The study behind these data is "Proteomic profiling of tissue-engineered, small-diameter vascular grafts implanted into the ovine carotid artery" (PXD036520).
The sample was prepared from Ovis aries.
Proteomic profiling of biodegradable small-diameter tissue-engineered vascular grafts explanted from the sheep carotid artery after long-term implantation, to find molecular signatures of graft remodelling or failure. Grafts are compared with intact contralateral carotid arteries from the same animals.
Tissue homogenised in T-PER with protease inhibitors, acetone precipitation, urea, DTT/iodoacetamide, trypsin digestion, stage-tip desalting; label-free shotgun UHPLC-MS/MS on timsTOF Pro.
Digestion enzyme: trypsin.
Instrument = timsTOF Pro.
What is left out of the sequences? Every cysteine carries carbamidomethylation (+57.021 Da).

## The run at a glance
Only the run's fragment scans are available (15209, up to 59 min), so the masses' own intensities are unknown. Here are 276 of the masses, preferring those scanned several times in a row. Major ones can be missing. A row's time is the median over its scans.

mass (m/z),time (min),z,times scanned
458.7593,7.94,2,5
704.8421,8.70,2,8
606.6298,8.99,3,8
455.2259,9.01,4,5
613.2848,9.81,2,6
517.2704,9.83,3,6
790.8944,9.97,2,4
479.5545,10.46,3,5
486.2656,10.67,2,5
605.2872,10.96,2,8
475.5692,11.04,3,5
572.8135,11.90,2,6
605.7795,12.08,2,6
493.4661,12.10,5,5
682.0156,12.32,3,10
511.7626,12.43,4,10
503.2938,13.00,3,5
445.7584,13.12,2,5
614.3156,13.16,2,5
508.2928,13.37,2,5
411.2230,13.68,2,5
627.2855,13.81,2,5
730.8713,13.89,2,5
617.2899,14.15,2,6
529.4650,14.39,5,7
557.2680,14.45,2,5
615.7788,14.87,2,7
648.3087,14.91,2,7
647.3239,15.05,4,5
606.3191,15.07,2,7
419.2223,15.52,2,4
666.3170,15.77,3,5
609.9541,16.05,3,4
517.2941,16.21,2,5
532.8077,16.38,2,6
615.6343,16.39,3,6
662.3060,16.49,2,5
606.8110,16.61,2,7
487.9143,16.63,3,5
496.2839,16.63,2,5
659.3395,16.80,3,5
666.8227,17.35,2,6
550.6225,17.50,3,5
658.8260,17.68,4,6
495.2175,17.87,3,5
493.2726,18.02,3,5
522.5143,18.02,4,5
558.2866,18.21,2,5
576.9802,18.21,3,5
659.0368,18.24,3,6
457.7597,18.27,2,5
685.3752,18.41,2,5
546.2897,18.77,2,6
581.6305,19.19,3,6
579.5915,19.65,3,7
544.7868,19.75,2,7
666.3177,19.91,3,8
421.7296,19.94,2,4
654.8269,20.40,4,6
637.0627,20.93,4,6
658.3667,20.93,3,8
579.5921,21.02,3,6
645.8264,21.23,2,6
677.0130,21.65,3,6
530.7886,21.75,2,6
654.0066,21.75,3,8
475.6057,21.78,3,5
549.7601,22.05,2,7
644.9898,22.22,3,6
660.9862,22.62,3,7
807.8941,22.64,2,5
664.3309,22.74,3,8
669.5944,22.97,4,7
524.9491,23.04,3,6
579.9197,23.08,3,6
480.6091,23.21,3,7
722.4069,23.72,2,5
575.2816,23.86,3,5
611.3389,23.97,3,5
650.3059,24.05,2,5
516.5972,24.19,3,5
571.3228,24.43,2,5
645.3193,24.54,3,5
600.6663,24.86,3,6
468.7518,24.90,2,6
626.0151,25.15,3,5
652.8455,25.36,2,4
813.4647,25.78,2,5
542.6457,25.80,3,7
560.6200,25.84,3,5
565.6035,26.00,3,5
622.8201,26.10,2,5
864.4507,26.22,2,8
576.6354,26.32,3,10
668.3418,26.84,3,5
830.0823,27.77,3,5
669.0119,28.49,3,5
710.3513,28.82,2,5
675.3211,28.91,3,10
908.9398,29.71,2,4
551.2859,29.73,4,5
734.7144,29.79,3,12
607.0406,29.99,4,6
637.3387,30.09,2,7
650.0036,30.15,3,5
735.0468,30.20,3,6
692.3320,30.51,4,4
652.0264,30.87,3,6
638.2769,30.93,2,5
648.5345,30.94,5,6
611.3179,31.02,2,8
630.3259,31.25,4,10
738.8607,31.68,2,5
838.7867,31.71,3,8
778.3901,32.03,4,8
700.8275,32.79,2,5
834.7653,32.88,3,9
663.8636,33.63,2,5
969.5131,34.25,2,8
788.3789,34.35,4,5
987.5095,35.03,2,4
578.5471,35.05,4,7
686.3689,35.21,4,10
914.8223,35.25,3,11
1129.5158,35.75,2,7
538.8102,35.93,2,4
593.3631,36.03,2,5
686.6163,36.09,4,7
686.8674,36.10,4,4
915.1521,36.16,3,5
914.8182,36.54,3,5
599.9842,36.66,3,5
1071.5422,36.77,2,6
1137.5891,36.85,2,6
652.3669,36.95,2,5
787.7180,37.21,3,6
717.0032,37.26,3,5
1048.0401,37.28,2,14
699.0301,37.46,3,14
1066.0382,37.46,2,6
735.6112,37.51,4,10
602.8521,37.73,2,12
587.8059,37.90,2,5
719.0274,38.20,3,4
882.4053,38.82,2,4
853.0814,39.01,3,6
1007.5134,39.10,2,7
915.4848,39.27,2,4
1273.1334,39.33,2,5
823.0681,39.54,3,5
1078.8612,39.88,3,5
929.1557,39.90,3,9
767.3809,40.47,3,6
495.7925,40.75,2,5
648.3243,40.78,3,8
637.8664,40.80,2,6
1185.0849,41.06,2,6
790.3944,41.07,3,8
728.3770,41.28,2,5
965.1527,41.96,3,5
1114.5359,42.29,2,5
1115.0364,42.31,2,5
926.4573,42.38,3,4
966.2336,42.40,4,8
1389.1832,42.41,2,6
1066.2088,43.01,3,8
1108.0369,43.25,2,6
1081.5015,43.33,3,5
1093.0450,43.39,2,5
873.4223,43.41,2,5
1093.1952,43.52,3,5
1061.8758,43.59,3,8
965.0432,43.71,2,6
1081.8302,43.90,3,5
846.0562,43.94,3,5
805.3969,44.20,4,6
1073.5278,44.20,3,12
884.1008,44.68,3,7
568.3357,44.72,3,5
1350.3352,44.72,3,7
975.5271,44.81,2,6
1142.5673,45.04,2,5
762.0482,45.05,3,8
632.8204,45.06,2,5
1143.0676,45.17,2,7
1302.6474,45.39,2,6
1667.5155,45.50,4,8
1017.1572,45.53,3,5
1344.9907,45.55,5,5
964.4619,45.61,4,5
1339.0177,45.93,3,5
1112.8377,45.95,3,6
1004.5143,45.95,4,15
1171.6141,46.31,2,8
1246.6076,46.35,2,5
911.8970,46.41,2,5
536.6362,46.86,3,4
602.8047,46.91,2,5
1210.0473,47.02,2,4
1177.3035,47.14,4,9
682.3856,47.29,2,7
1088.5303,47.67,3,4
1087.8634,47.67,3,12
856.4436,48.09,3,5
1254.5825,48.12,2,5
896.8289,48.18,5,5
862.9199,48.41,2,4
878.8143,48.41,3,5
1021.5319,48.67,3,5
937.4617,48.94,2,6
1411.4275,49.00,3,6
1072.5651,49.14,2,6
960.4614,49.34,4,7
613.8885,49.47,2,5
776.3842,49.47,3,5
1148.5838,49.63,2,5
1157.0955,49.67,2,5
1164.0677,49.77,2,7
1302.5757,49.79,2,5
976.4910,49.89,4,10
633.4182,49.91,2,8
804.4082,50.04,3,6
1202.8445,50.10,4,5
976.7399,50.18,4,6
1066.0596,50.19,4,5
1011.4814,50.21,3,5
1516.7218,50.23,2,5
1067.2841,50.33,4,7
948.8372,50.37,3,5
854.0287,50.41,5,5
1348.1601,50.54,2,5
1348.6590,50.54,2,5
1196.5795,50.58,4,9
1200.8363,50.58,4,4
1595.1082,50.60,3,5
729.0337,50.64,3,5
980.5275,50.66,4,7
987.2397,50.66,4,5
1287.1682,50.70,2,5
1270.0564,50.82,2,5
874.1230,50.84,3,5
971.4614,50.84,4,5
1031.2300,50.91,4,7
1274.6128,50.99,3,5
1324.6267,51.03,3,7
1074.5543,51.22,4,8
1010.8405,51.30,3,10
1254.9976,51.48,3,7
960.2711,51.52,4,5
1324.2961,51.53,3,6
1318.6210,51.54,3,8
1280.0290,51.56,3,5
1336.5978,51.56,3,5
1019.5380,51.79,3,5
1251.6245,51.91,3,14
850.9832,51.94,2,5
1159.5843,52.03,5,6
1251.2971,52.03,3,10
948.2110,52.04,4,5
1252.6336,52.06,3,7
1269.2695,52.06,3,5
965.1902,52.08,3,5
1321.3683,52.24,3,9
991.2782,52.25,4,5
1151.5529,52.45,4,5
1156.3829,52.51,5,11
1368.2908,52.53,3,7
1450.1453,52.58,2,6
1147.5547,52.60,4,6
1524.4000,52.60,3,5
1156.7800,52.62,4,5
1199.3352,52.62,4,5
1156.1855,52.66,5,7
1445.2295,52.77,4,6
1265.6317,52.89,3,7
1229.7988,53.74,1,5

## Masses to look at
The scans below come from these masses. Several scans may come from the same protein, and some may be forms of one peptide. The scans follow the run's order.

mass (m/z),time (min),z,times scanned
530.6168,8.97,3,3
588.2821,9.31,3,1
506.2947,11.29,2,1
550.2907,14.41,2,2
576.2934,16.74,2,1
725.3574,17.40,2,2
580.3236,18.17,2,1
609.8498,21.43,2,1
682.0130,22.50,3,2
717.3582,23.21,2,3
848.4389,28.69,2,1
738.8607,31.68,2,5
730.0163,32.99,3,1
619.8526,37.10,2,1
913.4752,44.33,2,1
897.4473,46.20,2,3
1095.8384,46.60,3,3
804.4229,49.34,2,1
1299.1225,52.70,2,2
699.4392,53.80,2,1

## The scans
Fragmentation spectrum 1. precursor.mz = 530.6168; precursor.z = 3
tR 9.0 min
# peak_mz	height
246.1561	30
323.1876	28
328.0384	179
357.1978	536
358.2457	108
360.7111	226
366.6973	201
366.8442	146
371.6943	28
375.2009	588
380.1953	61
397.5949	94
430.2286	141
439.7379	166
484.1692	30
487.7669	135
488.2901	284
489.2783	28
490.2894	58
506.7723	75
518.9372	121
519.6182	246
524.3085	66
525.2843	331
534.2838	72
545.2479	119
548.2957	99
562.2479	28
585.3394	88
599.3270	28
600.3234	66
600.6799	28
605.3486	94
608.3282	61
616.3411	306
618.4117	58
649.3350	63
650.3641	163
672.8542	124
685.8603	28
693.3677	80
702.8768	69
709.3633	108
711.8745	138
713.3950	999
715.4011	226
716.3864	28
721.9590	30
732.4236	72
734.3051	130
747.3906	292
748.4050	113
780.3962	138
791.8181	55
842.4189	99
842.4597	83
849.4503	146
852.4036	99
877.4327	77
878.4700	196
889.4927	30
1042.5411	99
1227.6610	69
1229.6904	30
Fragment assignments: 246.16 (y2+ +AR); 375.20 (y3+ +E); 488.29 (y4+ +L); 616.34 (y5+ +Q); 713.40 (y6+ +P); 357.20 (y6++); 1042.54 (y9+ +TVE); 1227.66 (y11+ +KG); 548.30 (b6+); 649.34 (b7+ +T); 748.41 (b8+ +V); 608.33 (b12++); 672.85 (b13++ +E); 702.88 (y13-NH3++); 430.23 (b9-H2O++); 599.33 (b12-H2O++)
Potential peptides:
* PAGHKGTVEPQLEAR [0.99]
Protein: Calponin-homology (CH) domain-containing protein (JEQ12_020190, A0A6P7DLX7)

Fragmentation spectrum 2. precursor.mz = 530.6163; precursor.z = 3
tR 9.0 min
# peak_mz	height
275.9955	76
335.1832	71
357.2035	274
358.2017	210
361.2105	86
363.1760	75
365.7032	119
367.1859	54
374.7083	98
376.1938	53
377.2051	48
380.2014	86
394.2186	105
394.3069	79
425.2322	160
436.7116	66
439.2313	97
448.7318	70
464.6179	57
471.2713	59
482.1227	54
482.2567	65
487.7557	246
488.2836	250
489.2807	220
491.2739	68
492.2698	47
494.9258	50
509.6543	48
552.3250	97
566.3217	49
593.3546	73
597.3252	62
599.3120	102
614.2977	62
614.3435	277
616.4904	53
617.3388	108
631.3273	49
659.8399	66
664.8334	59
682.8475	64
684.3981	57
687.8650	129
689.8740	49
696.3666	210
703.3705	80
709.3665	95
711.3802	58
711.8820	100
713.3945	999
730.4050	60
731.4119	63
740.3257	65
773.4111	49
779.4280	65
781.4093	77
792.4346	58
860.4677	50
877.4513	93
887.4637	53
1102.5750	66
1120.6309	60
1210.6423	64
The same precursor as scan 1 and at about the same time. The peaks in common include scan 1's y4+, y6+ and y6++.
Fragment assignments: 488.28 (y4+); 713.39 (y6+ +PQ); 357.20 (y6++); 614.34 (y11++); 711.38 (y13++ +GH); 363.18 (b4+); 491.27 (b5+ +K); 374.71 (b8++ +GTV); 877.45 (b9+ +E); 439.23 (b9++); 487.76 (b10++ +P); 1102.58 (b11+ +Q); 599.31 (y5-NH3+); 696.37 (y6-NH3+); 1210.64 (y11-NH3+); 631.33 (b7-H2O+); 730.41 (b8-H2O+); 365.70 (b8-H2O++); 335.18 (a4+); 394.22 (int. AGHK); 711.88 (y13++ isotope)
Potential peptides:
* PAGHKGTVEPQLEAR [0.99]
Protein: Calponin-homology (CH) domain-containing protein (JEQ12_020190, A0A6P7DLX7)

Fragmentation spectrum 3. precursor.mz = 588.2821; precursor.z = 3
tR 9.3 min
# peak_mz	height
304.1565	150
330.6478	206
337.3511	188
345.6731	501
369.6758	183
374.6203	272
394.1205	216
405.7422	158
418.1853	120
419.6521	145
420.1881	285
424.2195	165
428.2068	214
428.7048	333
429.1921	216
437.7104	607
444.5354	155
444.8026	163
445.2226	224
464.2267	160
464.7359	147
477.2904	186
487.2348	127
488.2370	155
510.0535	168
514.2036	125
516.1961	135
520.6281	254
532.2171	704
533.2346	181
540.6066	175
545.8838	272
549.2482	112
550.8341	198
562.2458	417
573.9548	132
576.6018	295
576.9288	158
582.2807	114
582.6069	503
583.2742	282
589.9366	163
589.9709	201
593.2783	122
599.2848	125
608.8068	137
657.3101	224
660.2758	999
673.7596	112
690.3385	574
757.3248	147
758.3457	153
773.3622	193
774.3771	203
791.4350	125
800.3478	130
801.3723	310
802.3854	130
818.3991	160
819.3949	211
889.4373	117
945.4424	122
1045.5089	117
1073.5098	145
Fragment assignments: 304.16 (y2+ +ER); 562.25 (y4+ +EE); 690.34 (y5+ +K); 345.67 (y5++); 818.40 (y6+ +Q); 889.44 (y7+ +A); 445.22 (y7++); 532.22 (b4+); 660.28 (b5+ +Q); 773.36 (b6+ +I); 437.71 (b7++ +T); 945.44 (b8+ +A); 1073.51 (b9+ +Q); 801.37 (y6-NH3+); 487.23 (y8-NH3++); 514.20 (b4-H2O+); 428.70 (b7-H2O++); 429.19 (b7-NH3++); 464.23 (b8-H2O++); 657.31 (b11-NH3++); 1045.51 (a9+); 582.28 (p-H2O+++); 582.61 (p-NH3+++)
Potential peptides:
* ERMDQITAQKEEER [0.99]
Protein: Synaptopodin 2 (SYNPO2, A0AC11BI01)

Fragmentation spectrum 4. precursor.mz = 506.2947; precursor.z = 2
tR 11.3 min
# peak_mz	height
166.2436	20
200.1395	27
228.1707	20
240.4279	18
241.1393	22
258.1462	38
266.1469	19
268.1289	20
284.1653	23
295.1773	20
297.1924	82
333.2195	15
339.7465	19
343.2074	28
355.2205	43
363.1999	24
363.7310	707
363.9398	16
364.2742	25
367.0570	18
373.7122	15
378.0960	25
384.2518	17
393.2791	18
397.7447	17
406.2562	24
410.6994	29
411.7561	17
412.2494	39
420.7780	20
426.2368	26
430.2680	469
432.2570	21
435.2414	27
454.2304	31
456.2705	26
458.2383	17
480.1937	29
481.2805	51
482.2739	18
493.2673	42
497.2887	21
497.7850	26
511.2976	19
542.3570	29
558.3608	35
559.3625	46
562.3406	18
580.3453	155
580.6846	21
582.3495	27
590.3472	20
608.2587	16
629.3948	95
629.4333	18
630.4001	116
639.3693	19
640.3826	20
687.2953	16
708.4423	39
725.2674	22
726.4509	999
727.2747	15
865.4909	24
Fragment assignments: 333.22 (y3+ +SVK); 430.27 (y4+ +P); 558.36 (y5+ +K); 629.39 (y6+ +A); 726.45 (y7+ +P); 363.73 (y7++); 454.23 (b5+); 865.49 (b9+); 228.17 (y2-H2O+); 412.25 (y4-H2O+); 708.44 (y7-H2O+); 355.22 (y7-NH3++); 411.76 (y8-NH3++); 268.13 (b3-H2O+); 258.15 (a3+); 426.24 (a5+); 497.29 (p-H2O++); 497.79 (p-NH3++); 200.14 (int. AK); 297.19 (int. PAK); 481.28 (int. PAKPS); 580.35 (int. PAKPSV)
Potential peptides:
* DGLPAKPSVK [0.99]
Protein: Synaptopodin 2 (SYNPO2, A0AC11BI01)

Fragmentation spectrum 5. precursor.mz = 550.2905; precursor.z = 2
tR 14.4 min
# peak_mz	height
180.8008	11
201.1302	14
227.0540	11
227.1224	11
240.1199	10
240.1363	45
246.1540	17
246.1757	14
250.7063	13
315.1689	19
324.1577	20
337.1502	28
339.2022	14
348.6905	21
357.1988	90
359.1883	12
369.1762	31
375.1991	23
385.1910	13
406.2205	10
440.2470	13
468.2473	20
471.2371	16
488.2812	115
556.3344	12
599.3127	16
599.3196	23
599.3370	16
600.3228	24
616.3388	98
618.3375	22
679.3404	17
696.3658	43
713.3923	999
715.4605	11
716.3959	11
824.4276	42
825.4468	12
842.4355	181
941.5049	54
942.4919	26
Against scan 2, the neutral mass is about 490.26 Da lighter. The peaks in common include scan 2's y4+, y6+ and y6++.
Fragment assignments: 246.15 (y2+ +AR); 375.20 (y3+ +E); 488.28 (y4+ +L); 616.34 (y5+ +Q); 713.39 (y6+ +P); 357.20 (y6++); 842.44 (y7+ +E); 941.50 (y8+ +V); 599.31 (y5-NH3+); 696.37 (y6-NH3+); 348.69 (y6-NH3++); 824.43 (y7-H2O+); 240.14 (b3-H2O+); 369.18 (b4-H2O+); 339.20 (int. PQL); 468.25 (int. EPQL)
Potential peptides:
* GTVEPQLEAR [0.99]
Protein: Calponin-homology (CH) domain-containing protein (JEQ12_020190, A0A6P7DLX7)

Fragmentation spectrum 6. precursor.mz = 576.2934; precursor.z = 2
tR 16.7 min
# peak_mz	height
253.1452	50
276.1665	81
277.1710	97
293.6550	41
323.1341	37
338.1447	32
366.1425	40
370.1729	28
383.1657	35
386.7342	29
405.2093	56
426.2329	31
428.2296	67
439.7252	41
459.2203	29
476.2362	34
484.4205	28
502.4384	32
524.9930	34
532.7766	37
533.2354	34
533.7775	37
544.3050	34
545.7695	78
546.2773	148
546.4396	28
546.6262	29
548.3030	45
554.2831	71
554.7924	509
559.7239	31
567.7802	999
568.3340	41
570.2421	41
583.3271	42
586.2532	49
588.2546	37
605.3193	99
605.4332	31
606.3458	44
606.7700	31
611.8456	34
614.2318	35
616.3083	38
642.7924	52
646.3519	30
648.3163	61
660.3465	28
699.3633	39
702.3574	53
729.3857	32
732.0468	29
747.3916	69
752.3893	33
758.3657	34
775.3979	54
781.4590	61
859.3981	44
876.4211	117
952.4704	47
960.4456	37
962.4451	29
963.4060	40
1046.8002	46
Fragment assignments: 276.17 (y2+ +TR); 405.21 (y3+ +E); 605.32 (y5+ +TV); 752.39 (y6+ +F); 952.47 (y8+ +AE); 648.32 (b5+); 747.39 (b6+ +V); 876.42 (b7+ +E); 253.15 (b2-H2O+); 383.17 (b3-NH3+); 859.40 (b7-NH3+); 960.45 (b8-NH3+); 567.78 (p-NH3++)
Potential peptides:
* [Carbamyl]-RAEFTVETR [0.75]
Protein: Calponin-homology (CH) domain-containing protein (JEQ12_020190, A0A6P7DLX7), if the peptide is right

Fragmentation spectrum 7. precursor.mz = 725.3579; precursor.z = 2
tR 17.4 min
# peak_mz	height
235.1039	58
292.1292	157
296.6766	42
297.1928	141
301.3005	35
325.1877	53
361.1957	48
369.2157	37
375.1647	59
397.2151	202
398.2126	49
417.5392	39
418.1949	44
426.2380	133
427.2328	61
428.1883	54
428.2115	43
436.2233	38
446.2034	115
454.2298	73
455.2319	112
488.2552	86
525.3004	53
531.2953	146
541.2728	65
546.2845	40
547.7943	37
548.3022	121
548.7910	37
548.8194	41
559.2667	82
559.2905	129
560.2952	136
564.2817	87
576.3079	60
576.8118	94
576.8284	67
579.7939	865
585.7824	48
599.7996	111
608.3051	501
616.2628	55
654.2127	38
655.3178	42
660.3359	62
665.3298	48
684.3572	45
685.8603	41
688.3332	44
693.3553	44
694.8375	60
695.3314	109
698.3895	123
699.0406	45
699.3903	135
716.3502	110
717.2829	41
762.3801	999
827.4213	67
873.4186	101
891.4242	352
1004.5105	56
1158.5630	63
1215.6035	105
Fragment assignments: 564.28 (y5+); 665.33 (y6+ +T); 762.38 (y7+ +P); 891.42 (y8+ +E); 1004.51 (y9+ +I); 579.79 (y11++ +PG); 1215.60 (y12+ +G); 608.31 (y12++); 292.13 (b3+ +AYG); 446.20 (b5+ +PG); 559.29 (b6+ +I); 688.33 (b7+ +E); 827.42 (y8-CH4SO+); 873.42 (y8-H2O+); 547.79 (y11-CH4SO++); 576.31 (y12-CH4SO++); 599.80 (y12-NH3++); 428.19 (b5-H2O+); 541.27 (b6-H2O+); 531.30 (a6+); 660.34 (a7+); 693.36 (p-CH4SO++); 716.35 (p-H2O++); 325.19 (int. GPGI); 375.16 (int. YGPG)
Potential peptides:
* AYGPGIEPTGNM[Oxidation]VK [0.99]
Protein: Calponin-homology (CH) domain-containing protein (JEQ12_020190, A0A6P7DLX7)

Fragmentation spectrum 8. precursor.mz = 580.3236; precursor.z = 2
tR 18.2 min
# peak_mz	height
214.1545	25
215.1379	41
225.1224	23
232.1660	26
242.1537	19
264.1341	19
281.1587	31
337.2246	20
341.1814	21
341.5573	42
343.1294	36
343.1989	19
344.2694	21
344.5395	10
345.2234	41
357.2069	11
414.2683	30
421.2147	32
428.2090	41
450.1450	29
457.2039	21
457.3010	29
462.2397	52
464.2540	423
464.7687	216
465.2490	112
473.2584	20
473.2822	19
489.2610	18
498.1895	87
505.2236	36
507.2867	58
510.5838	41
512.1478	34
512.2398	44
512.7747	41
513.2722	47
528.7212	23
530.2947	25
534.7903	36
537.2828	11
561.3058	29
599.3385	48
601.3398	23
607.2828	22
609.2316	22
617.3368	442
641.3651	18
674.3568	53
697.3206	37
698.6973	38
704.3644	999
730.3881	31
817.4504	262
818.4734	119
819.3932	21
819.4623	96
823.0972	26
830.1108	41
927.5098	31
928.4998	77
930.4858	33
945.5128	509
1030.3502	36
Fragment assignments: 345.22 (y3+ +GLR); 473.28 (y4+ +Q); 530.29 (y5+ +G); 617.34 (y6+ +S); 704.36 (y7+ +S); 817.45 (y8+ +I); 945.51 (y9+ +Q); 473.26 (y9++); 215.14 (b2+ +TI); 343.20 (b3+ +Q); 513.27 (y5-NH3+); 927.51 (y9-H2O+); 464.25 (y9-H2O++)
Potential peptides:
* TIQISSGQGLR [0.99]
Protein: Synaptopodin 2 (SYNPO2, A0AC11BI01)

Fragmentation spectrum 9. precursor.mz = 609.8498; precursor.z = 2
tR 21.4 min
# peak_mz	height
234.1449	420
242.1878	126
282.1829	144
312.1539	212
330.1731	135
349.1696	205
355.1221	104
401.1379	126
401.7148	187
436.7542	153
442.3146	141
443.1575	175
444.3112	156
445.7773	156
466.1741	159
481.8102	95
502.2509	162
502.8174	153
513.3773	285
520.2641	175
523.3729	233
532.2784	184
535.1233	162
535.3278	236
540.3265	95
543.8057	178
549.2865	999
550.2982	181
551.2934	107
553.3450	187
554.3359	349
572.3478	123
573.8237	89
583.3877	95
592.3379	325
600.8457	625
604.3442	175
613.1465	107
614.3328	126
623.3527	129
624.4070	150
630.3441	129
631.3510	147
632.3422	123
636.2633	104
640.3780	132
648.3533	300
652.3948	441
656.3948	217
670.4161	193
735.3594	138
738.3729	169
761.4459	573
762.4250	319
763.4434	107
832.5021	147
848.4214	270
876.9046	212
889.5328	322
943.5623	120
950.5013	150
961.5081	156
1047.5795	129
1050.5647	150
Fragment assignments: 234.14 (y2+ +SK); 349.17 (y3+ +D); 549.29 (y5+ +SI); 648.35 (y6+ +V); 761.45 (y7+ +L); 889.53 (y8+ +K); 670.42 (b6+); 630.34 (y6-H2O+); 436.75 (y8-NH3++); 312.15 (b3-H2O+); 652.39 (b6-H2O+); 600.85 (p-H2O++)
Potential peptides:
* ESIKLVSIDSK [0.99]
Protein: Calponin-homology (CH) domain-containing protein (JEQ12_020190, A0A6P7DLX7)

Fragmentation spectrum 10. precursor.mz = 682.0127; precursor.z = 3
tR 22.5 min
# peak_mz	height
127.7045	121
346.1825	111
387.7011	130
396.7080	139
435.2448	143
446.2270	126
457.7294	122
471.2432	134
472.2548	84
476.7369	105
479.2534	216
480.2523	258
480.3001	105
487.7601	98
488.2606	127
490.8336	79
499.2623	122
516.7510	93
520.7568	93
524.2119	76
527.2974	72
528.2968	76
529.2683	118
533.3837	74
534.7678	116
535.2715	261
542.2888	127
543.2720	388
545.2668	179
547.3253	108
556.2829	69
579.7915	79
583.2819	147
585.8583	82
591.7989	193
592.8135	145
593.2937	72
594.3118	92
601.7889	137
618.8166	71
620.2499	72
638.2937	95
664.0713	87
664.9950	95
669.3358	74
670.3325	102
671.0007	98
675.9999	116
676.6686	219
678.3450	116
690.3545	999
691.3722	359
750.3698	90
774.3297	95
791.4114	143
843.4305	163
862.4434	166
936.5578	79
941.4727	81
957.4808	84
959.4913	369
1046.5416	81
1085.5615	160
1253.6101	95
Fragment assignments: 446.23 (y4+); 593.29 (y5+ +F); 690.35 (y6+ +P); 791.41 (y7+ +T); 862.44 (y8+ +A); 959.49 (y9+ +P); 480.25 (y9++); 750.37 (y15++); 843.43 (b9+); 957.48 (b10+ +N); 543.27 (b11++ +Q); 591.80 (b12++ +P); 1253.61 (b13+ +A); 941.47 (y9-H2O+); 471.24 (y9-H2O++); 535.27 (y10-H2O++); 527.30 (b5-H2O+); 534.77 (b11-NH3++); 583.28 (b12-NH3++); 669.34 (b14-NH3++); 676.00 (p-H2O+++)
Potential peptides:
* TAKPFPGSGNQPATPFSPSR [0.90]
Protein: Synaptopodin 2 (SYNPO2, A0AC11BI01)

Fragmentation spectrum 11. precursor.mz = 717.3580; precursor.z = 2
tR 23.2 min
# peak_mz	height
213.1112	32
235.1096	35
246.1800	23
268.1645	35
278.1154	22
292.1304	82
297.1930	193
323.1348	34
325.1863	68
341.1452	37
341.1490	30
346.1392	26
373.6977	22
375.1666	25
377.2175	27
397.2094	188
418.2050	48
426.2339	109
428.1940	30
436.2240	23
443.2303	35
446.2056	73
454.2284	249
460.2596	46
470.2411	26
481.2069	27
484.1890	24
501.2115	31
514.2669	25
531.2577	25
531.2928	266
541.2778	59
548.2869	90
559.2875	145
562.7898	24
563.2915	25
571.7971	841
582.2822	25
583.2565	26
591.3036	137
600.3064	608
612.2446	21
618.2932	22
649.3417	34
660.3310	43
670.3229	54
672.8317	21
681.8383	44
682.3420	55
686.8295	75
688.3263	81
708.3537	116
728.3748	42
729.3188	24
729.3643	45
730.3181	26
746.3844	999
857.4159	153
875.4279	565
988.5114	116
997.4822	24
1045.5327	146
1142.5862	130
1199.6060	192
Against scan 7, this peptide measures about 16.00 Da lighter. Recurring here: that scan's b3+, b5+, b6+ and b7+. Moved by the same mass, divided by the ion's charge: scan 7's y5+ to 548.29, y7+ to 746.38, y8+ to 875.43, y9+ to 988.51, y11++ to 571.80.
Fragment assignments: 246.18 (y2+ +VK); 377.22 (y3+ +M); 548.29 (y5+ +GN); 746.38 (y7+ +PT); 373.70 (y7++); 875.43 (y8+ +E); 988.51 (y9+ +I); 1045.53 (y10+ +G); 1142.59 (y11+ +P); 571.80 (y11++); 1199.61 (y12+ +G); 600.31 (y12++); 681.84 (y13++ +Y); 235.11 (b2+ +AY); 292.13 (b3+ +G); 446.21 (b5+ +PG); 559.29 (b6+ +I); 688.33 (b7+ +E); 531.26 (y5-NH3+); 728.37 (y7-H2O+); 729.36 (y7-NH3+); 857.42 (y8-H2O+); 514.27 (y10-H2O++); 562.79 (y11-H2O++); 591.30 (y12-H2O++); 672.83 (y13-H2O++); 428.19 (b5-H2O+); 541.28 (b6-H2O+); 670.32 (b7-H2O+); 418.21 (a5+); 531.29 (a6+); 660.33 (a7+); 708.35 (p-H2O++); 268.16 (int. PGI); 325.19 (int. GPGI); 375.17 (int. YGPG); 397.21 (int. PGIE); 501.21 (int. PTGNM); 563.29 (y11-H2O++ isotope); 682.34 (y13++ isotope)
Potential peptides:
* AYGPGIEPTGNMVK [0.99]
Protein: Calponin-homology (CH) domain-containing protein (JEQ12_020190, A0A6P7DLX7)

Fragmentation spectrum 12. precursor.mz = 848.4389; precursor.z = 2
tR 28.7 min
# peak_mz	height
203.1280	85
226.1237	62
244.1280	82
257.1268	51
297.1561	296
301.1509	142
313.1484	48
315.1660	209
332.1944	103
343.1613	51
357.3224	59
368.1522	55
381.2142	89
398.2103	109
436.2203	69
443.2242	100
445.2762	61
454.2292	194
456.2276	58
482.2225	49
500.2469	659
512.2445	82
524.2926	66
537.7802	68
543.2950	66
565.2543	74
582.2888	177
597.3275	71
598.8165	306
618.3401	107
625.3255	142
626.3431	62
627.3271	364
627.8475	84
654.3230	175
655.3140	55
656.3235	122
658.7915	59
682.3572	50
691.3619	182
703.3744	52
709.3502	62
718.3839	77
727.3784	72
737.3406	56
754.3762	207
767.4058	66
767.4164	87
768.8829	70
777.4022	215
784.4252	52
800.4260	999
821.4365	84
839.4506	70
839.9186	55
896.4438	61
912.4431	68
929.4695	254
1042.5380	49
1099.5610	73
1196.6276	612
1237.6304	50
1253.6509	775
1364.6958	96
Fragment assignments: 332.19 (y3+ +ANK); 445.28 (y4+ +I); 703.37 (y7+ +SGN); 800.43 (y8+ +P); 929.47 (y9+ +E); 1099.56 (y11+ +GL); 1196.63 (y12+ +P); 598.82 (y12++); 1253.65 (y13+ +G); 627.33 (y13++); 691.36 (y14++ +Q); 777.40 (y16++ +TA); 244.13 (b2+ +[Carbamyl]-VT); 315.17 (b3+ +A); 443.22 (b4+ +Q); 500.25 (b5+ +G); 654.32 (b7+ +PG); 767.41 (b8+ +L); 896.44 (b9+ +E); 1364.70 (b14+); 912.44 (y9-NH3+); 456.23 (y9-H2O++); 682.36 (y14-H2O++); 768.88 (y16-NH3++); 297.16 (b3-H2O+); 839.92 (p-NH3++); 257.13 (int. AQG); 301.15 (int. TAQ)
Potential peptides:
* [Carbamyl]-VTAQGPGLEPSGNIANK [0.85]
Protein: Calponin-homology (CH) domain-containing protein (JEQ12_020190, A0A6P7DLX7)

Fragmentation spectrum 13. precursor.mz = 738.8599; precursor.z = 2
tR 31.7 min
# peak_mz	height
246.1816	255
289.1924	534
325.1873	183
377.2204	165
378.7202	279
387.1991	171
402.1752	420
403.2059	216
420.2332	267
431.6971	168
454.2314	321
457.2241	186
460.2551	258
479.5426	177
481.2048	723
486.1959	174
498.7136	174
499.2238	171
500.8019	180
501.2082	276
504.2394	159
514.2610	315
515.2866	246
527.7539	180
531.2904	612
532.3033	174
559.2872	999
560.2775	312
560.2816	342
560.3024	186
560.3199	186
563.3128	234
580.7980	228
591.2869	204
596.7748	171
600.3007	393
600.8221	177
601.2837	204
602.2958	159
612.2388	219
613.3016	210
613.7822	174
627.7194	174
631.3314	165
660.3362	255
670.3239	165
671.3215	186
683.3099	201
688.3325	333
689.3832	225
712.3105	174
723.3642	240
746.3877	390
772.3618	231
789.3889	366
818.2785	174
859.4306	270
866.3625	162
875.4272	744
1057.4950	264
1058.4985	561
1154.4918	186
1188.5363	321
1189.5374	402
Fragment assignments: nothing assigned
Potential peptides: no confident match

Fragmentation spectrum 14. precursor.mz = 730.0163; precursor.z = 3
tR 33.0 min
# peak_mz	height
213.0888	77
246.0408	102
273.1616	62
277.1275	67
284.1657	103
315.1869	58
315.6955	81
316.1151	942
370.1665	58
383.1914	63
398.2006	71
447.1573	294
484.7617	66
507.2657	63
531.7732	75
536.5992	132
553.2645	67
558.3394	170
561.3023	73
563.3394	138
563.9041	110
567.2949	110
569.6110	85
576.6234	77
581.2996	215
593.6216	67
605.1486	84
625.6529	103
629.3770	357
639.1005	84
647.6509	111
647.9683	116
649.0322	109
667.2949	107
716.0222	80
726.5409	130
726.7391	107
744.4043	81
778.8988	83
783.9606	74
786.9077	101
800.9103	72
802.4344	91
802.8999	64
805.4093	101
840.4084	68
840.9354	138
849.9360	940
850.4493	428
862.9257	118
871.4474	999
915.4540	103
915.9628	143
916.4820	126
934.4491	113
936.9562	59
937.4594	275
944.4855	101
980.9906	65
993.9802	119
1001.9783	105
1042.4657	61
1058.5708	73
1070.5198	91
Fragment assignments: 558.34 (y4+); 629.38 (y5+ +A); 315.19 (y5++); 744.40 (y6+ +D); 944.49 (y8+ +AE); 871.45 (y15++); 936.96 (y16++ +M); 316.12 (b3+ +DAE); 447.16 (b4+ +M); 862.93 (y15-NH3++)
Potential peptides:
* DAEMPATEK[Carbamyl]DLAEDAPWKK [0.25]
Protein: Calponin-homology (CH) domain-containing protein (JEQ12_020190, A0A6P7DLX7), if the peptide is right

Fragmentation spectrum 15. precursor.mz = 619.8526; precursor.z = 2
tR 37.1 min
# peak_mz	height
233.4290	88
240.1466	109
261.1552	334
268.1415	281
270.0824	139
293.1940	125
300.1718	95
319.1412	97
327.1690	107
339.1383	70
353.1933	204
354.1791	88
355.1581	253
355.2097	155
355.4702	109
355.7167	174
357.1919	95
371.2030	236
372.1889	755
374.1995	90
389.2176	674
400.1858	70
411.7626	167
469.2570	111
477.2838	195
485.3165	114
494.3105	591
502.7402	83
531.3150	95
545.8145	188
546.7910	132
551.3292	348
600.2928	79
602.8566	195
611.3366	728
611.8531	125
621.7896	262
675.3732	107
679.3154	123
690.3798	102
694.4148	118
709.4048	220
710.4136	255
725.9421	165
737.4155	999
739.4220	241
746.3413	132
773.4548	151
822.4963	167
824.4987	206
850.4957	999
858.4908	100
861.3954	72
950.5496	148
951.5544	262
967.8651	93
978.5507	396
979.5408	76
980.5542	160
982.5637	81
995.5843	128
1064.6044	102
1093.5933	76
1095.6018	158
Fragment assignments: 261.16 (y2+ +NK); 389.22 (y3+ +Q); 858.49 (y7+); 268.14 (b2+ +[Gln->pyro-Glu]-QR); 494.31 (b4+ +LL); 551.33 (b5+ +G); 737.42 (b6+ +W); 850.50 (b7+ +I); 978.55 (b8+ +Q); 546.79 (b9++ +N); 371.20 (y3-H2O+); 372.19 (y3-NH3+); 477.28 (b4-NH3+); 240.15 (a2+); 822.50 (a7+); 611.34 (p-NH3++); 300.17 (int. WI); 357.19 (int. LGW)
Potential peptides:
* [Gln->pyro-Glu]-QRLLGWIQNK [0.99]
Protein: Calponin-homology (CH) domain-containing protein (JEQ12_020190, A0A6P7DLX7)

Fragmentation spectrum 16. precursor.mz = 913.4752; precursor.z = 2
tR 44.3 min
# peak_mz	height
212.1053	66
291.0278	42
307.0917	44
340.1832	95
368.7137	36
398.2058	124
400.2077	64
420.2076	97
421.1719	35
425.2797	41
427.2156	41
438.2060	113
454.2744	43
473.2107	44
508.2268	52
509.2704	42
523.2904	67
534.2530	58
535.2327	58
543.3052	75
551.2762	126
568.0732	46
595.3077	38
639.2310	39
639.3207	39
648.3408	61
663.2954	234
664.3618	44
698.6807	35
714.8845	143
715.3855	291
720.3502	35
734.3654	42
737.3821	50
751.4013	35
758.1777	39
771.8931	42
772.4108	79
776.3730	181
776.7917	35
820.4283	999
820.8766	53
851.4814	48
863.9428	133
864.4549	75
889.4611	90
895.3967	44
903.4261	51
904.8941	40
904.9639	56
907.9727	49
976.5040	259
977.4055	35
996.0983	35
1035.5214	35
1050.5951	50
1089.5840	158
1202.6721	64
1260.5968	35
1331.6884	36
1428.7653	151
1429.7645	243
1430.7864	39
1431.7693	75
Fragment assignments: 420.21 (y4+); 535.23 (y5+ +N[Deamidated]); 663.30 (y6+ +Q); 776.37 (y7+ +L); 889.46 (y8+ +L); 976.50 (y9+ +S); 1089.58 (y10+ +L); 1202.67 (y11+ +L); 1331.69 (y12+ +E); 1428.77 (y13+ +P); 714.88 (y13++); 771.89 (y14++ +N); 820.43 (y15++ +P); 863.94 (y16++ +S); 398.21 (b4+); 737.38 (b7+ +PEL); 1050.60 (b10+ +LSL); 720.35 (b7-NH3+); 904.96 (p-NH3++); 664.36 (int. PNPELL); 1429.76 (y13+ isotope)
Potential peptides:
* VSPNPELLSLLQN[Deamidated]SEGK [0.50]
* VSPNPELLSLLQ[Deamidated]NSEGK [0.45]
Protein: Synaptopodin 2 (SYNPO2, A0AC11BI01)

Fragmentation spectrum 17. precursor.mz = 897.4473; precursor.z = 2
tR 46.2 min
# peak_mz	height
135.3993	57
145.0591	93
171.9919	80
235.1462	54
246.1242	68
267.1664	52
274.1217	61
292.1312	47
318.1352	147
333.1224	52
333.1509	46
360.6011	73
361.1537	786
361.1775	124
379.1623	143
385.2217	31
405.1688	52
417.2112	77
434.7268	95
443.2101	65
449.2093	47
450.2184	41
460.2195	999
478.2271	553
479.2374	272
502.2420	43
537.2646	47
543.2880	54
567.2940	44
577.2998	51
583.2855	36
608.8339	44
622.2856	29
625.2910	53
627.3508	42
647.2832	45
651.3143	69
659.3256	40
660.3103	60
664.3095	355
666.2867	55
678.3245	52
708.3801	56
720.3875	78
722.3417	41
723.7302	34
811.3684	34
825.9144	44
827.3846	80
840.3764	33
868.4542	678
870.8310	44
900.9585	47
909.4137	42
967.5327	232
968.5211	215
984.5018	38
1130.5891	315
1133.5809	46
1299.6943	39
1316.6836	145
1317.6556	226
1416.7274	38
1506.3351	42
Fragment assignments: 385.22 (y3+ +THK); 543.29 (y5+ +TG); 868.45 (y8+ +PEV); 434.73 (y8++); 967.53 (y9+ +V); 1130.59 (y10+ +Y); 1316.68 (y11+ +W); 708.38 (y12++ +V); 145.06 (b1+ +[Carbamyl]-T); 292.13 (b2+ +F); 379.16 (b3+ +S); 478.23 (b4+ +V); 664.31 (b5+ +W); 827.38 (b6+ +Y); 274.12 (b2-H2O+); 361.15 (b3-H2O+); 460.22 (b4-H2O+)
Potential peptides:
* [Carbamyl]-TFSVWYVPEVTGTHK [0.90]
Protein: Calponin-homology (CH) domain-containing protein (JEQ12_020190, A0A6P7DLX7)

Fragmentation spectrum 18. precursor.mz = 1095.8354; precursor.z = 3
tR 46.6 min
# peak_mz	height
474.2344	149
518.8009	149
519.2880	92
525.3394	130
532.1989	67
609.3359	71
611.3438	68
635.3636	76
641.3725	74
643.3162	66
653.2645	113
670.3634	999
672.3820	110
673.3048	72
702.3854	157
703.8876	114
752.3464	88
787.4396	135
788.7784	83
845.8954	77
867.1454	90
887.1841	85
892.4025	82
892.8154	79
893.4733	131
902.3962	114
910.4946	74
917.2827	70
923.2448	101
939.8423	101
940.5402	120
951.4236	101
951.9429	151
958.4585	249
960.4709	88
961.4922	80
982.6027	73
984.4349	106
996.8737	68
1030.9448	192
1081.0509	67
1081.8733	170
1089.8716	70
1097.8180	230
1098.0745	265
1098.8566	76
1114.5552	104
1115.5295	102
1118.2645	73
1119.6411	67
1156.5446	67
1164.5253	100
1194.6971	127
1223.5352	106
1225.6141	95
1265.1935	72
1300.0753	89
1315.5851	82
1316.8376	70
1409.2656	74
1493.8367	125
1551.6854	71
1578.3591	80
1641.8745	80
Fragment assignments: 474.23 (y4+); 670.36 (y6+ +PV); 1114.56 (y10+); 902.40 (y15++); 1030.94 (y17++ +CP); 1164.53 (y20++ +PGL); 525.34 (b6+); 958.46 (b10+); 1225.61 (b13+ +PGL); 910.49 (y8-H2O+); 1300.08 (b24-NH3++)
Potential peptides:
* ALGALVDSCAPGLCPDWDSWDASK[Carbamyl]PVNNAR [0.40]
Protein: Calponin-homology (CH) domain-containing protein (JEQ12_020190, A0A6P7DLX7), if the peptide is right

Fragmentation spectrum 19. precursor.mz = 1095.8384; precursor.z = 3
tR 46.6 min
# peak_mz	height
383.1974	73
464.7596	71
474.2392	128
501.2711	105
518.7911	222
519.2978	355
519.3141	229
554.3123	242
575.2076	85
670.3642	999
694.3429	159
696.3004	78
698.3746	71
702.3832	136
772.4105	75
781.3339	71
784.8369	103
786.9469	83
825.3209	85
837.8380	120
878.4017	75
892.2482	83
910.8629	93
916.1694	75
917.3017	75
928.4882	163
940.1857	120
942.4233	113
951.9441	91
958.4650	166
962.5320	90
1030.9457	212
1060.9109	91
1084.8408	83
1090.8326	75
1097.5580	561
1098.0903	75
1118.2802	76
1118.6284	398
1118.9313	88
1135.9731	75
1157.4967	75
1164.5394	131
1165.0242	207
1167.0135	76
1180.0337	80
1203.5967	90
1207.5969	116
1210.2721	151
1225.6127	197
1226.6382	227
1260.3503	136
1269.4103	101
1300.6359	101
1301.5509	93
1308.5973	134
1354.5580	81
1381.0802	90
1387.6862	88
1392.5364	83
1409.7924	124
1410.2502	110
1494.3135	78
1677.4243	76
Fragment assignments: 474.24 (y4+); 670.36 (y6+ +PV); 928.49 (y8+ +SK[Carbamyl]); 464.76 (y8++); 1300.64 (y11+ +WDA); 1387.69 (y12+ +S); 694.34 (y12++); 1030.95 (y17++); 1164.54 (y20++ +PGL); 1381.08 (y24++); 958.47 (b10+); 1225.61 (b13+ +PGL); 1308.60 (b24++); 942.42 (y16-NH3++); 1207.60 (b13-H2O+)
Potential peptides:
* ALGALVDSCAPGLCPDWDSWDASK[Carbamyl]PVNNAR [0.30]
Protein: Calponin-homology (CH) domain-containing protein (JEQ12_020190, A0A6P7DLX7), if the peptide is right

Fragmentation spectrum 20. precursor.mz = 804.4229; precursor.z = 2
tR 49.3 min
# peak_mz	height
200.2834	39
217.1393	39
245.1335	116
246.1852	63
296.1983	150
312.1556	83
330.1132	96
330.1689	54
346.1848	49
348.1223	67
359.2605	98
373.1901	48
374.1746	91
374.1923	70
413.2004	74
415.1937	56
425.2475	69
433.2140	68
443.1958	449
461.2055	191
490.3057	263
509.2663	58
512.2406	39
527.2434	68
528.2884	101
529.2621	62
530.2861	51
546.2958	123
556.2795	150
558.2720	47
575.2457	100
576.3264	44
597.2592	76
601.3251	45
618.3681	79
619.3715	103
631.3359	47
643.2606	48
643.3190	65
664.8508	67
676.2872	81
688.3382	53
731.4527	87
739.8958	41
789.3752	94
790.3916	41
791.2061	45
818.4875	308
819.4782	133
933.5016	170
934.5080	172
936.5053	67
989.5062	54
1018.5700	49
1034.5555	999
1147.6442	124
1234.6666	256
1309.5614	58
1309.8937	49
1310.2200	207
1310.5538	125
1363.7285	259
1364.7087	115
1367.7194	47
Fragment assignments: 246.19 (y2+ +VK); 359.26 (y3+ +L); 490.31 (y4+ +M); 618.37 (y5+ +Q); 731.45 (y6+ +L); 818.49 (y7+ +S); 933.50 (y8+ +D); 1034.56 (y9+ +T); 1147.64 (y10+ +I); 1234.67 (y11+ +S); 1363.73 (y12+ +E); 245.13 (b2+ +LM); 374.17 (b3+ +E); 461.21 (b4+ +S); 509.27 (y9-NH3++); 443.20 (b4-H2O+); 556.28 (b5-H2O+); 217.14 (a2+); 346.18 (a3+); 433.21 (a4+); 312.16 (int. ESI-H2O); 330.11 (int. MES-H2O); 330.17 (int. ESI); 348.12 (int. MES); 373.19 (int. LQM); 934.51 (y8+ isotope)
Potential peptides:
* LMESITDSLQMLVK [0.99]
Protein: Synaptopodin 2 (SYNPO2, A0AC11BI01)

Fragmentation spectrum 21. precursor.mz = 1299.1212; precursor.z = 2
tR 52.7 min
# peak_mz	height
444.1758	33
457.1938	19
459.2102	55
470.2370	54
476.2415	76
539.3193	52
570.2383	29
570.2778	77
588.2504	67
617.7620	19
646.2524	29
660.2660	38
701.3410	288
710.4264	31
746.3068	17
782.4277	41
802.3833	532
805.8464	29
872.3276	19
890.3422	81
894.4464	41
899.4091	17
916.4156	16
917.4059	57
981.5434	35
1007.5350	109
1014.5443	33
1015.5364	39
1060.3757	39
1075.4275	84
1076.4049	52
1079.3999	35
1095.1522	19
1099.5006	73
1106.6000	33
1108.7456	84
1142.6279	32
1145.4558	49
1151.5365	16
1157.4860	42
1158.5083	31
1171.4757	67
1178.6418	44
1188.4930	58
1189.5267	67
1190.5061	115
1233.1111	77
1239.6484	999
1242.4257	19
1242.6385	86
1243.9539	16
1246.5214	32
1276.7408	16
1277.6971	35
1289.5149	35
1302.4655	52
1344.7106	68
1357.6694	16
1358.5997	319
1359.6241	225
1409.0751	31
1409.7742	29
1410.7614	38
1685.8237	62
Fragment assignments: 701.34 (y6+); 802.38 (y7+ +T); 1014.54 (y9+ +VI); 1239.65 (y11+ +PQ); 1409.77 (y13+ +GI); 588.25 (b5+); 1075.43 (b9+); 1188.49 (b10+ +L); 1358.60 (b12+ +GI); 570.24 (b5-H2O+); 872.33 (b8-NH3+); 1171.48 (b10-NH3+); 457.19 (int. TPEE); 539.32 (int. PQVIT)
Potential peptides:
* EAMQQADDWLGIPQVITPEEIVD [0.90]
Protein: Calponin-homology (CH) domain-containing protein (JEQ12_020190, A0A6P7DLX7)

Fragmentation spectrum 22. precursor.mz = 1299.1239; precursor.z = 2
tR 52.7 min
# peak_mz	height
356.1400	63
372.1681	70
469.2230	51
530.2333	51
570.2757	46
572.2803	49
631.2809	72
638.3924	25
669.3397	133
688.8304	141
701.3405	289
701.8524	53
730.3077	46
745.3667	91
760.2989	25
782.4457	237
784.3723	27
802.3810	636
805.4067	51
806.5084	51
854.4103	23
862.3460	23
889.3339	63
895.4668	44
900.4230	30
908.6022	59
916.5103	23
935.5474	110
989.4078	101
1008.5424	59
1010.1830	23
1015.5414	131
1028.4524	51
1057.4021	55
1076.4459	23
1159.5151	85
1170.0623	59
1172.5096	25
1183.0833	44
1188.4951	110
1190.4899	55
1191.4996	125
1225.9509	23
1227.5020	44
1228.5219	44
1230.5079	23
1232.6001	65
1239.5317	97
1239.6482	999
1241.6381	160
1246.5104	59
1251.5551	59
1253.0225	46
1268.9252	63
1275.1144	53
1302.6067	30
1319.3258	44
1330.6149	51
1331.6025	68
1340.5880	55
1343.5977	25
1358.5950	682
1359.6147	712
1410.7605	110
The same precursor as scan 21 and at about the same time. Recurring here: that scan's b10+, b12+, y6+, y7+ and y11+.
Fragment assignments: 701.34 (y6+); 802.38 (y7+ +T); 1239.65 (y11+); 889.33 (b8+); 1188.50 (b10+ +WL); 1358.60 (b12+ +GI); 784.37 (y7-H2O+); 1057.40 (b9-H2O+); 1227.50 (b11-H2O+); 1340.59 (b12-H2O+); 1330.61 (a12+)
Potential peptides:
* EAMQQADDWLGIPQVITPEEIVD [0.60]
Protein: Calponin-homology (CH) domain-containing protein (JEQ12_020190, A0A6P7DLX7), if the peptide is right

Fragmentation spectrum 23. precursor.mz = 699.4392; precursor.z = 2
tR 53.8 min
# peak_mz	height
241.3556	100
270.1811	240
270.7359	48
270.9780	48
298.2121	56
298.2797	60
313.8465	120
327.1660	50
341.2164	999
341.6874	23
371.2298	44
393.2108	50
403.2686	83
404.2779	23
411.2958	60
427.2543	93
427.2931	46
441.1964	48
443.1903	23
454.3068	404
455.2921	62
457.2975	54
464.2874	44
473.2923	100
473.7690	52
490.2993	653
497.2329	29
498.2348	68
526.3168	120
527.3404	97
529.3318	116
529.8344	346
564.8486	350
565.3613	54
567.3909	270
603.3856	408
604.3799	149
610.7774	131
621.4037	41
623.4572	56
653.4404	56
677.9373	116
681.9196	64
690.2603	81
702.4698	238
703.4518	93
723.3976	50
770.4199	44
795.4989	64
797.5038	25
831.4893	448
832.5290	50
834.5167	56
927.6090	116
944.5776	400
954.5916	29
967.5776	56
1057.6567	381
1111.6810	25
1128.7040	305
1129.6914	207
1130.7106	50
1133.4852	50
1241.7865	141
Fragment assignments: 403.27 (y3+ +QKK); 490.30 (y4+ +S); 603.39 (y5+ +L); 831.49 (y7+ +EV); 944.58 (y8+ +L); 1057.66 (y9+ +L); 529.33 (y9++); 1128.70 (y10+ +A); 564.85 (y10++); 1241.79 (y11+ +I); 621.40 (y11++); 270.18 (b2+ +[Carbamyl]-LI); 341.22 (b3+ +A); 454.31 (b4+ +L); 567.39 (b5+ +L); 795.50 (b7+ +EV); 464.29 (y8-NH3++); 1111.68 (y10-NH3+); 298.21 (int. IAL); 411.30 (int. IALL); 427.25 (int. ALLE)
Potential peptides:
* [Carbamyl]-LIALLEVLSQKK [0.90]
Protein: Calponin-homology (CH) domain-containing protein (JEQ12_020190, A0A6P7DLX7)

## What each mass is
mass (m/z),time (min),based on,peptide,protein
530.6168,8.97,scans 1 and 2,PAGHKGTVEPQLEAR,Calponin-homology (CH) domain-containing protein (A0A6P7DLX7)
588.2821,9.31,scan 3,ERMDQITAQKEEER,SYNPO2
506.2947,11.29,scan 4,DGLPAKPSVK,SYNPO2
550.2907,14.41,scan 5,GTVEPQLEAR,Calponin-homology (CH) domain-containing protein (A0A6P7DLX7)
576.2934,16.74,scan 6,[Carbamyl]-RAEFTVETR (uncertain),"Calponin-homology (CH) domain-containing protein (A0A6P7DLX7), if the peptide is right"
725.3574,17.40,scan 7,AYGPGIEPTGNM[Oxidation]VK,Calponin-homology (CH) domain-containing protein (A0A6P7DLX7)
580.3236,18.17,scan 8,TIQISSGQGLR,SYNPO2
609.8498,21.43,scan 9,ESIKLVSIDSK,Calponin-homology (CH) domain-containing protein (A0A6P7DLX7)
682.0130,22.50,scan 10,TAKPFPGSGNQPATPFSPSR,SYNPO2
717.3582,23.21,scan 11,AYGPGIEPTGNMVK,Calponin-homology (CH) domain-containing protein (A0A6P7DLX7)
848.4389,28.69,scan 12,[Carbamyl]-VTAQGPGLEPSGNIANK,Calponin-homology (CH) domain-containing protein (A0A6P7DLX7)
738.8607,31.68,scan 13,unknown,-
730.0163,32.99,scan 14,DAEMPATEK[Carbamyl]DLAEDAPWKK (only a guess),"Calponin-homology (CH) domain-containing protein (A0A6P7DLX7), if the peptide is right"
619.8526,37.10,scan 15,[Gln->pyro-Glu]-QRLLGWIQNK,Calponin-homology (CH) domain-containing protein (A0A6P7DLX7)
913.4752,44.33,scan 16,VSPNPELLSLLQN[Deamidated]SEGK (site uncertain),SYNPO2
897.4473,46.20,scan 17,[Carbamyl]-TFSVWYVPEVTGTHK,Calponin-homology (CH) domain-containing protein (A0A6P7DLX7)
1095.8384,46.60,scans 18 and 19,ALGALVDSCAPGLCPDWDSWDASK[Carbamyl]PVNNAR (only a guess),"Calponin-homology (CH) domain-containing protein (A0A6P7DLX7), if the peptide is right"
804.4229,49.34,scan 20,LMESITDSLQMLVK,SYNPO2
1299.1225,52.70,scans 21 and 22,EAMQQADDWLGIPQVITPEEIVD,Calponin-homology (CH) domain-containing protein (A0A6P7DLX7)
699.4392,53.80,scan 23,[Carbamyl]-LIALLEVLSQKK,Calponin-homology (CH) domain-containing protein (A0A6P7DLX7)

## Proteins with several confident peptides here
- Scans 1, 2, 5, 7, 9, 11, 12, 15, 17, 21 and 23: 9 peptides of Calponin-homology (CH) domain-containing protein (JEQ12_020190, A0A6P7DLX7). These scans cover residues 77-88, 117-127, 170-179, 227-249, 286-299, 341-355, 384-400 and 423-437 of its 2639 residues. Scans 6, 14, 18, 19 and 22 may belong here too.
- Scans 3, 4, 8, 10, 16 and 20: 6 peptides of Synaptopodin 2 (SYNPO2, A0AC11BI01). These scans cover residues 72-85, 255-265, 497-510, 585-604, 701-717 and 983-992 of its 1259 residues.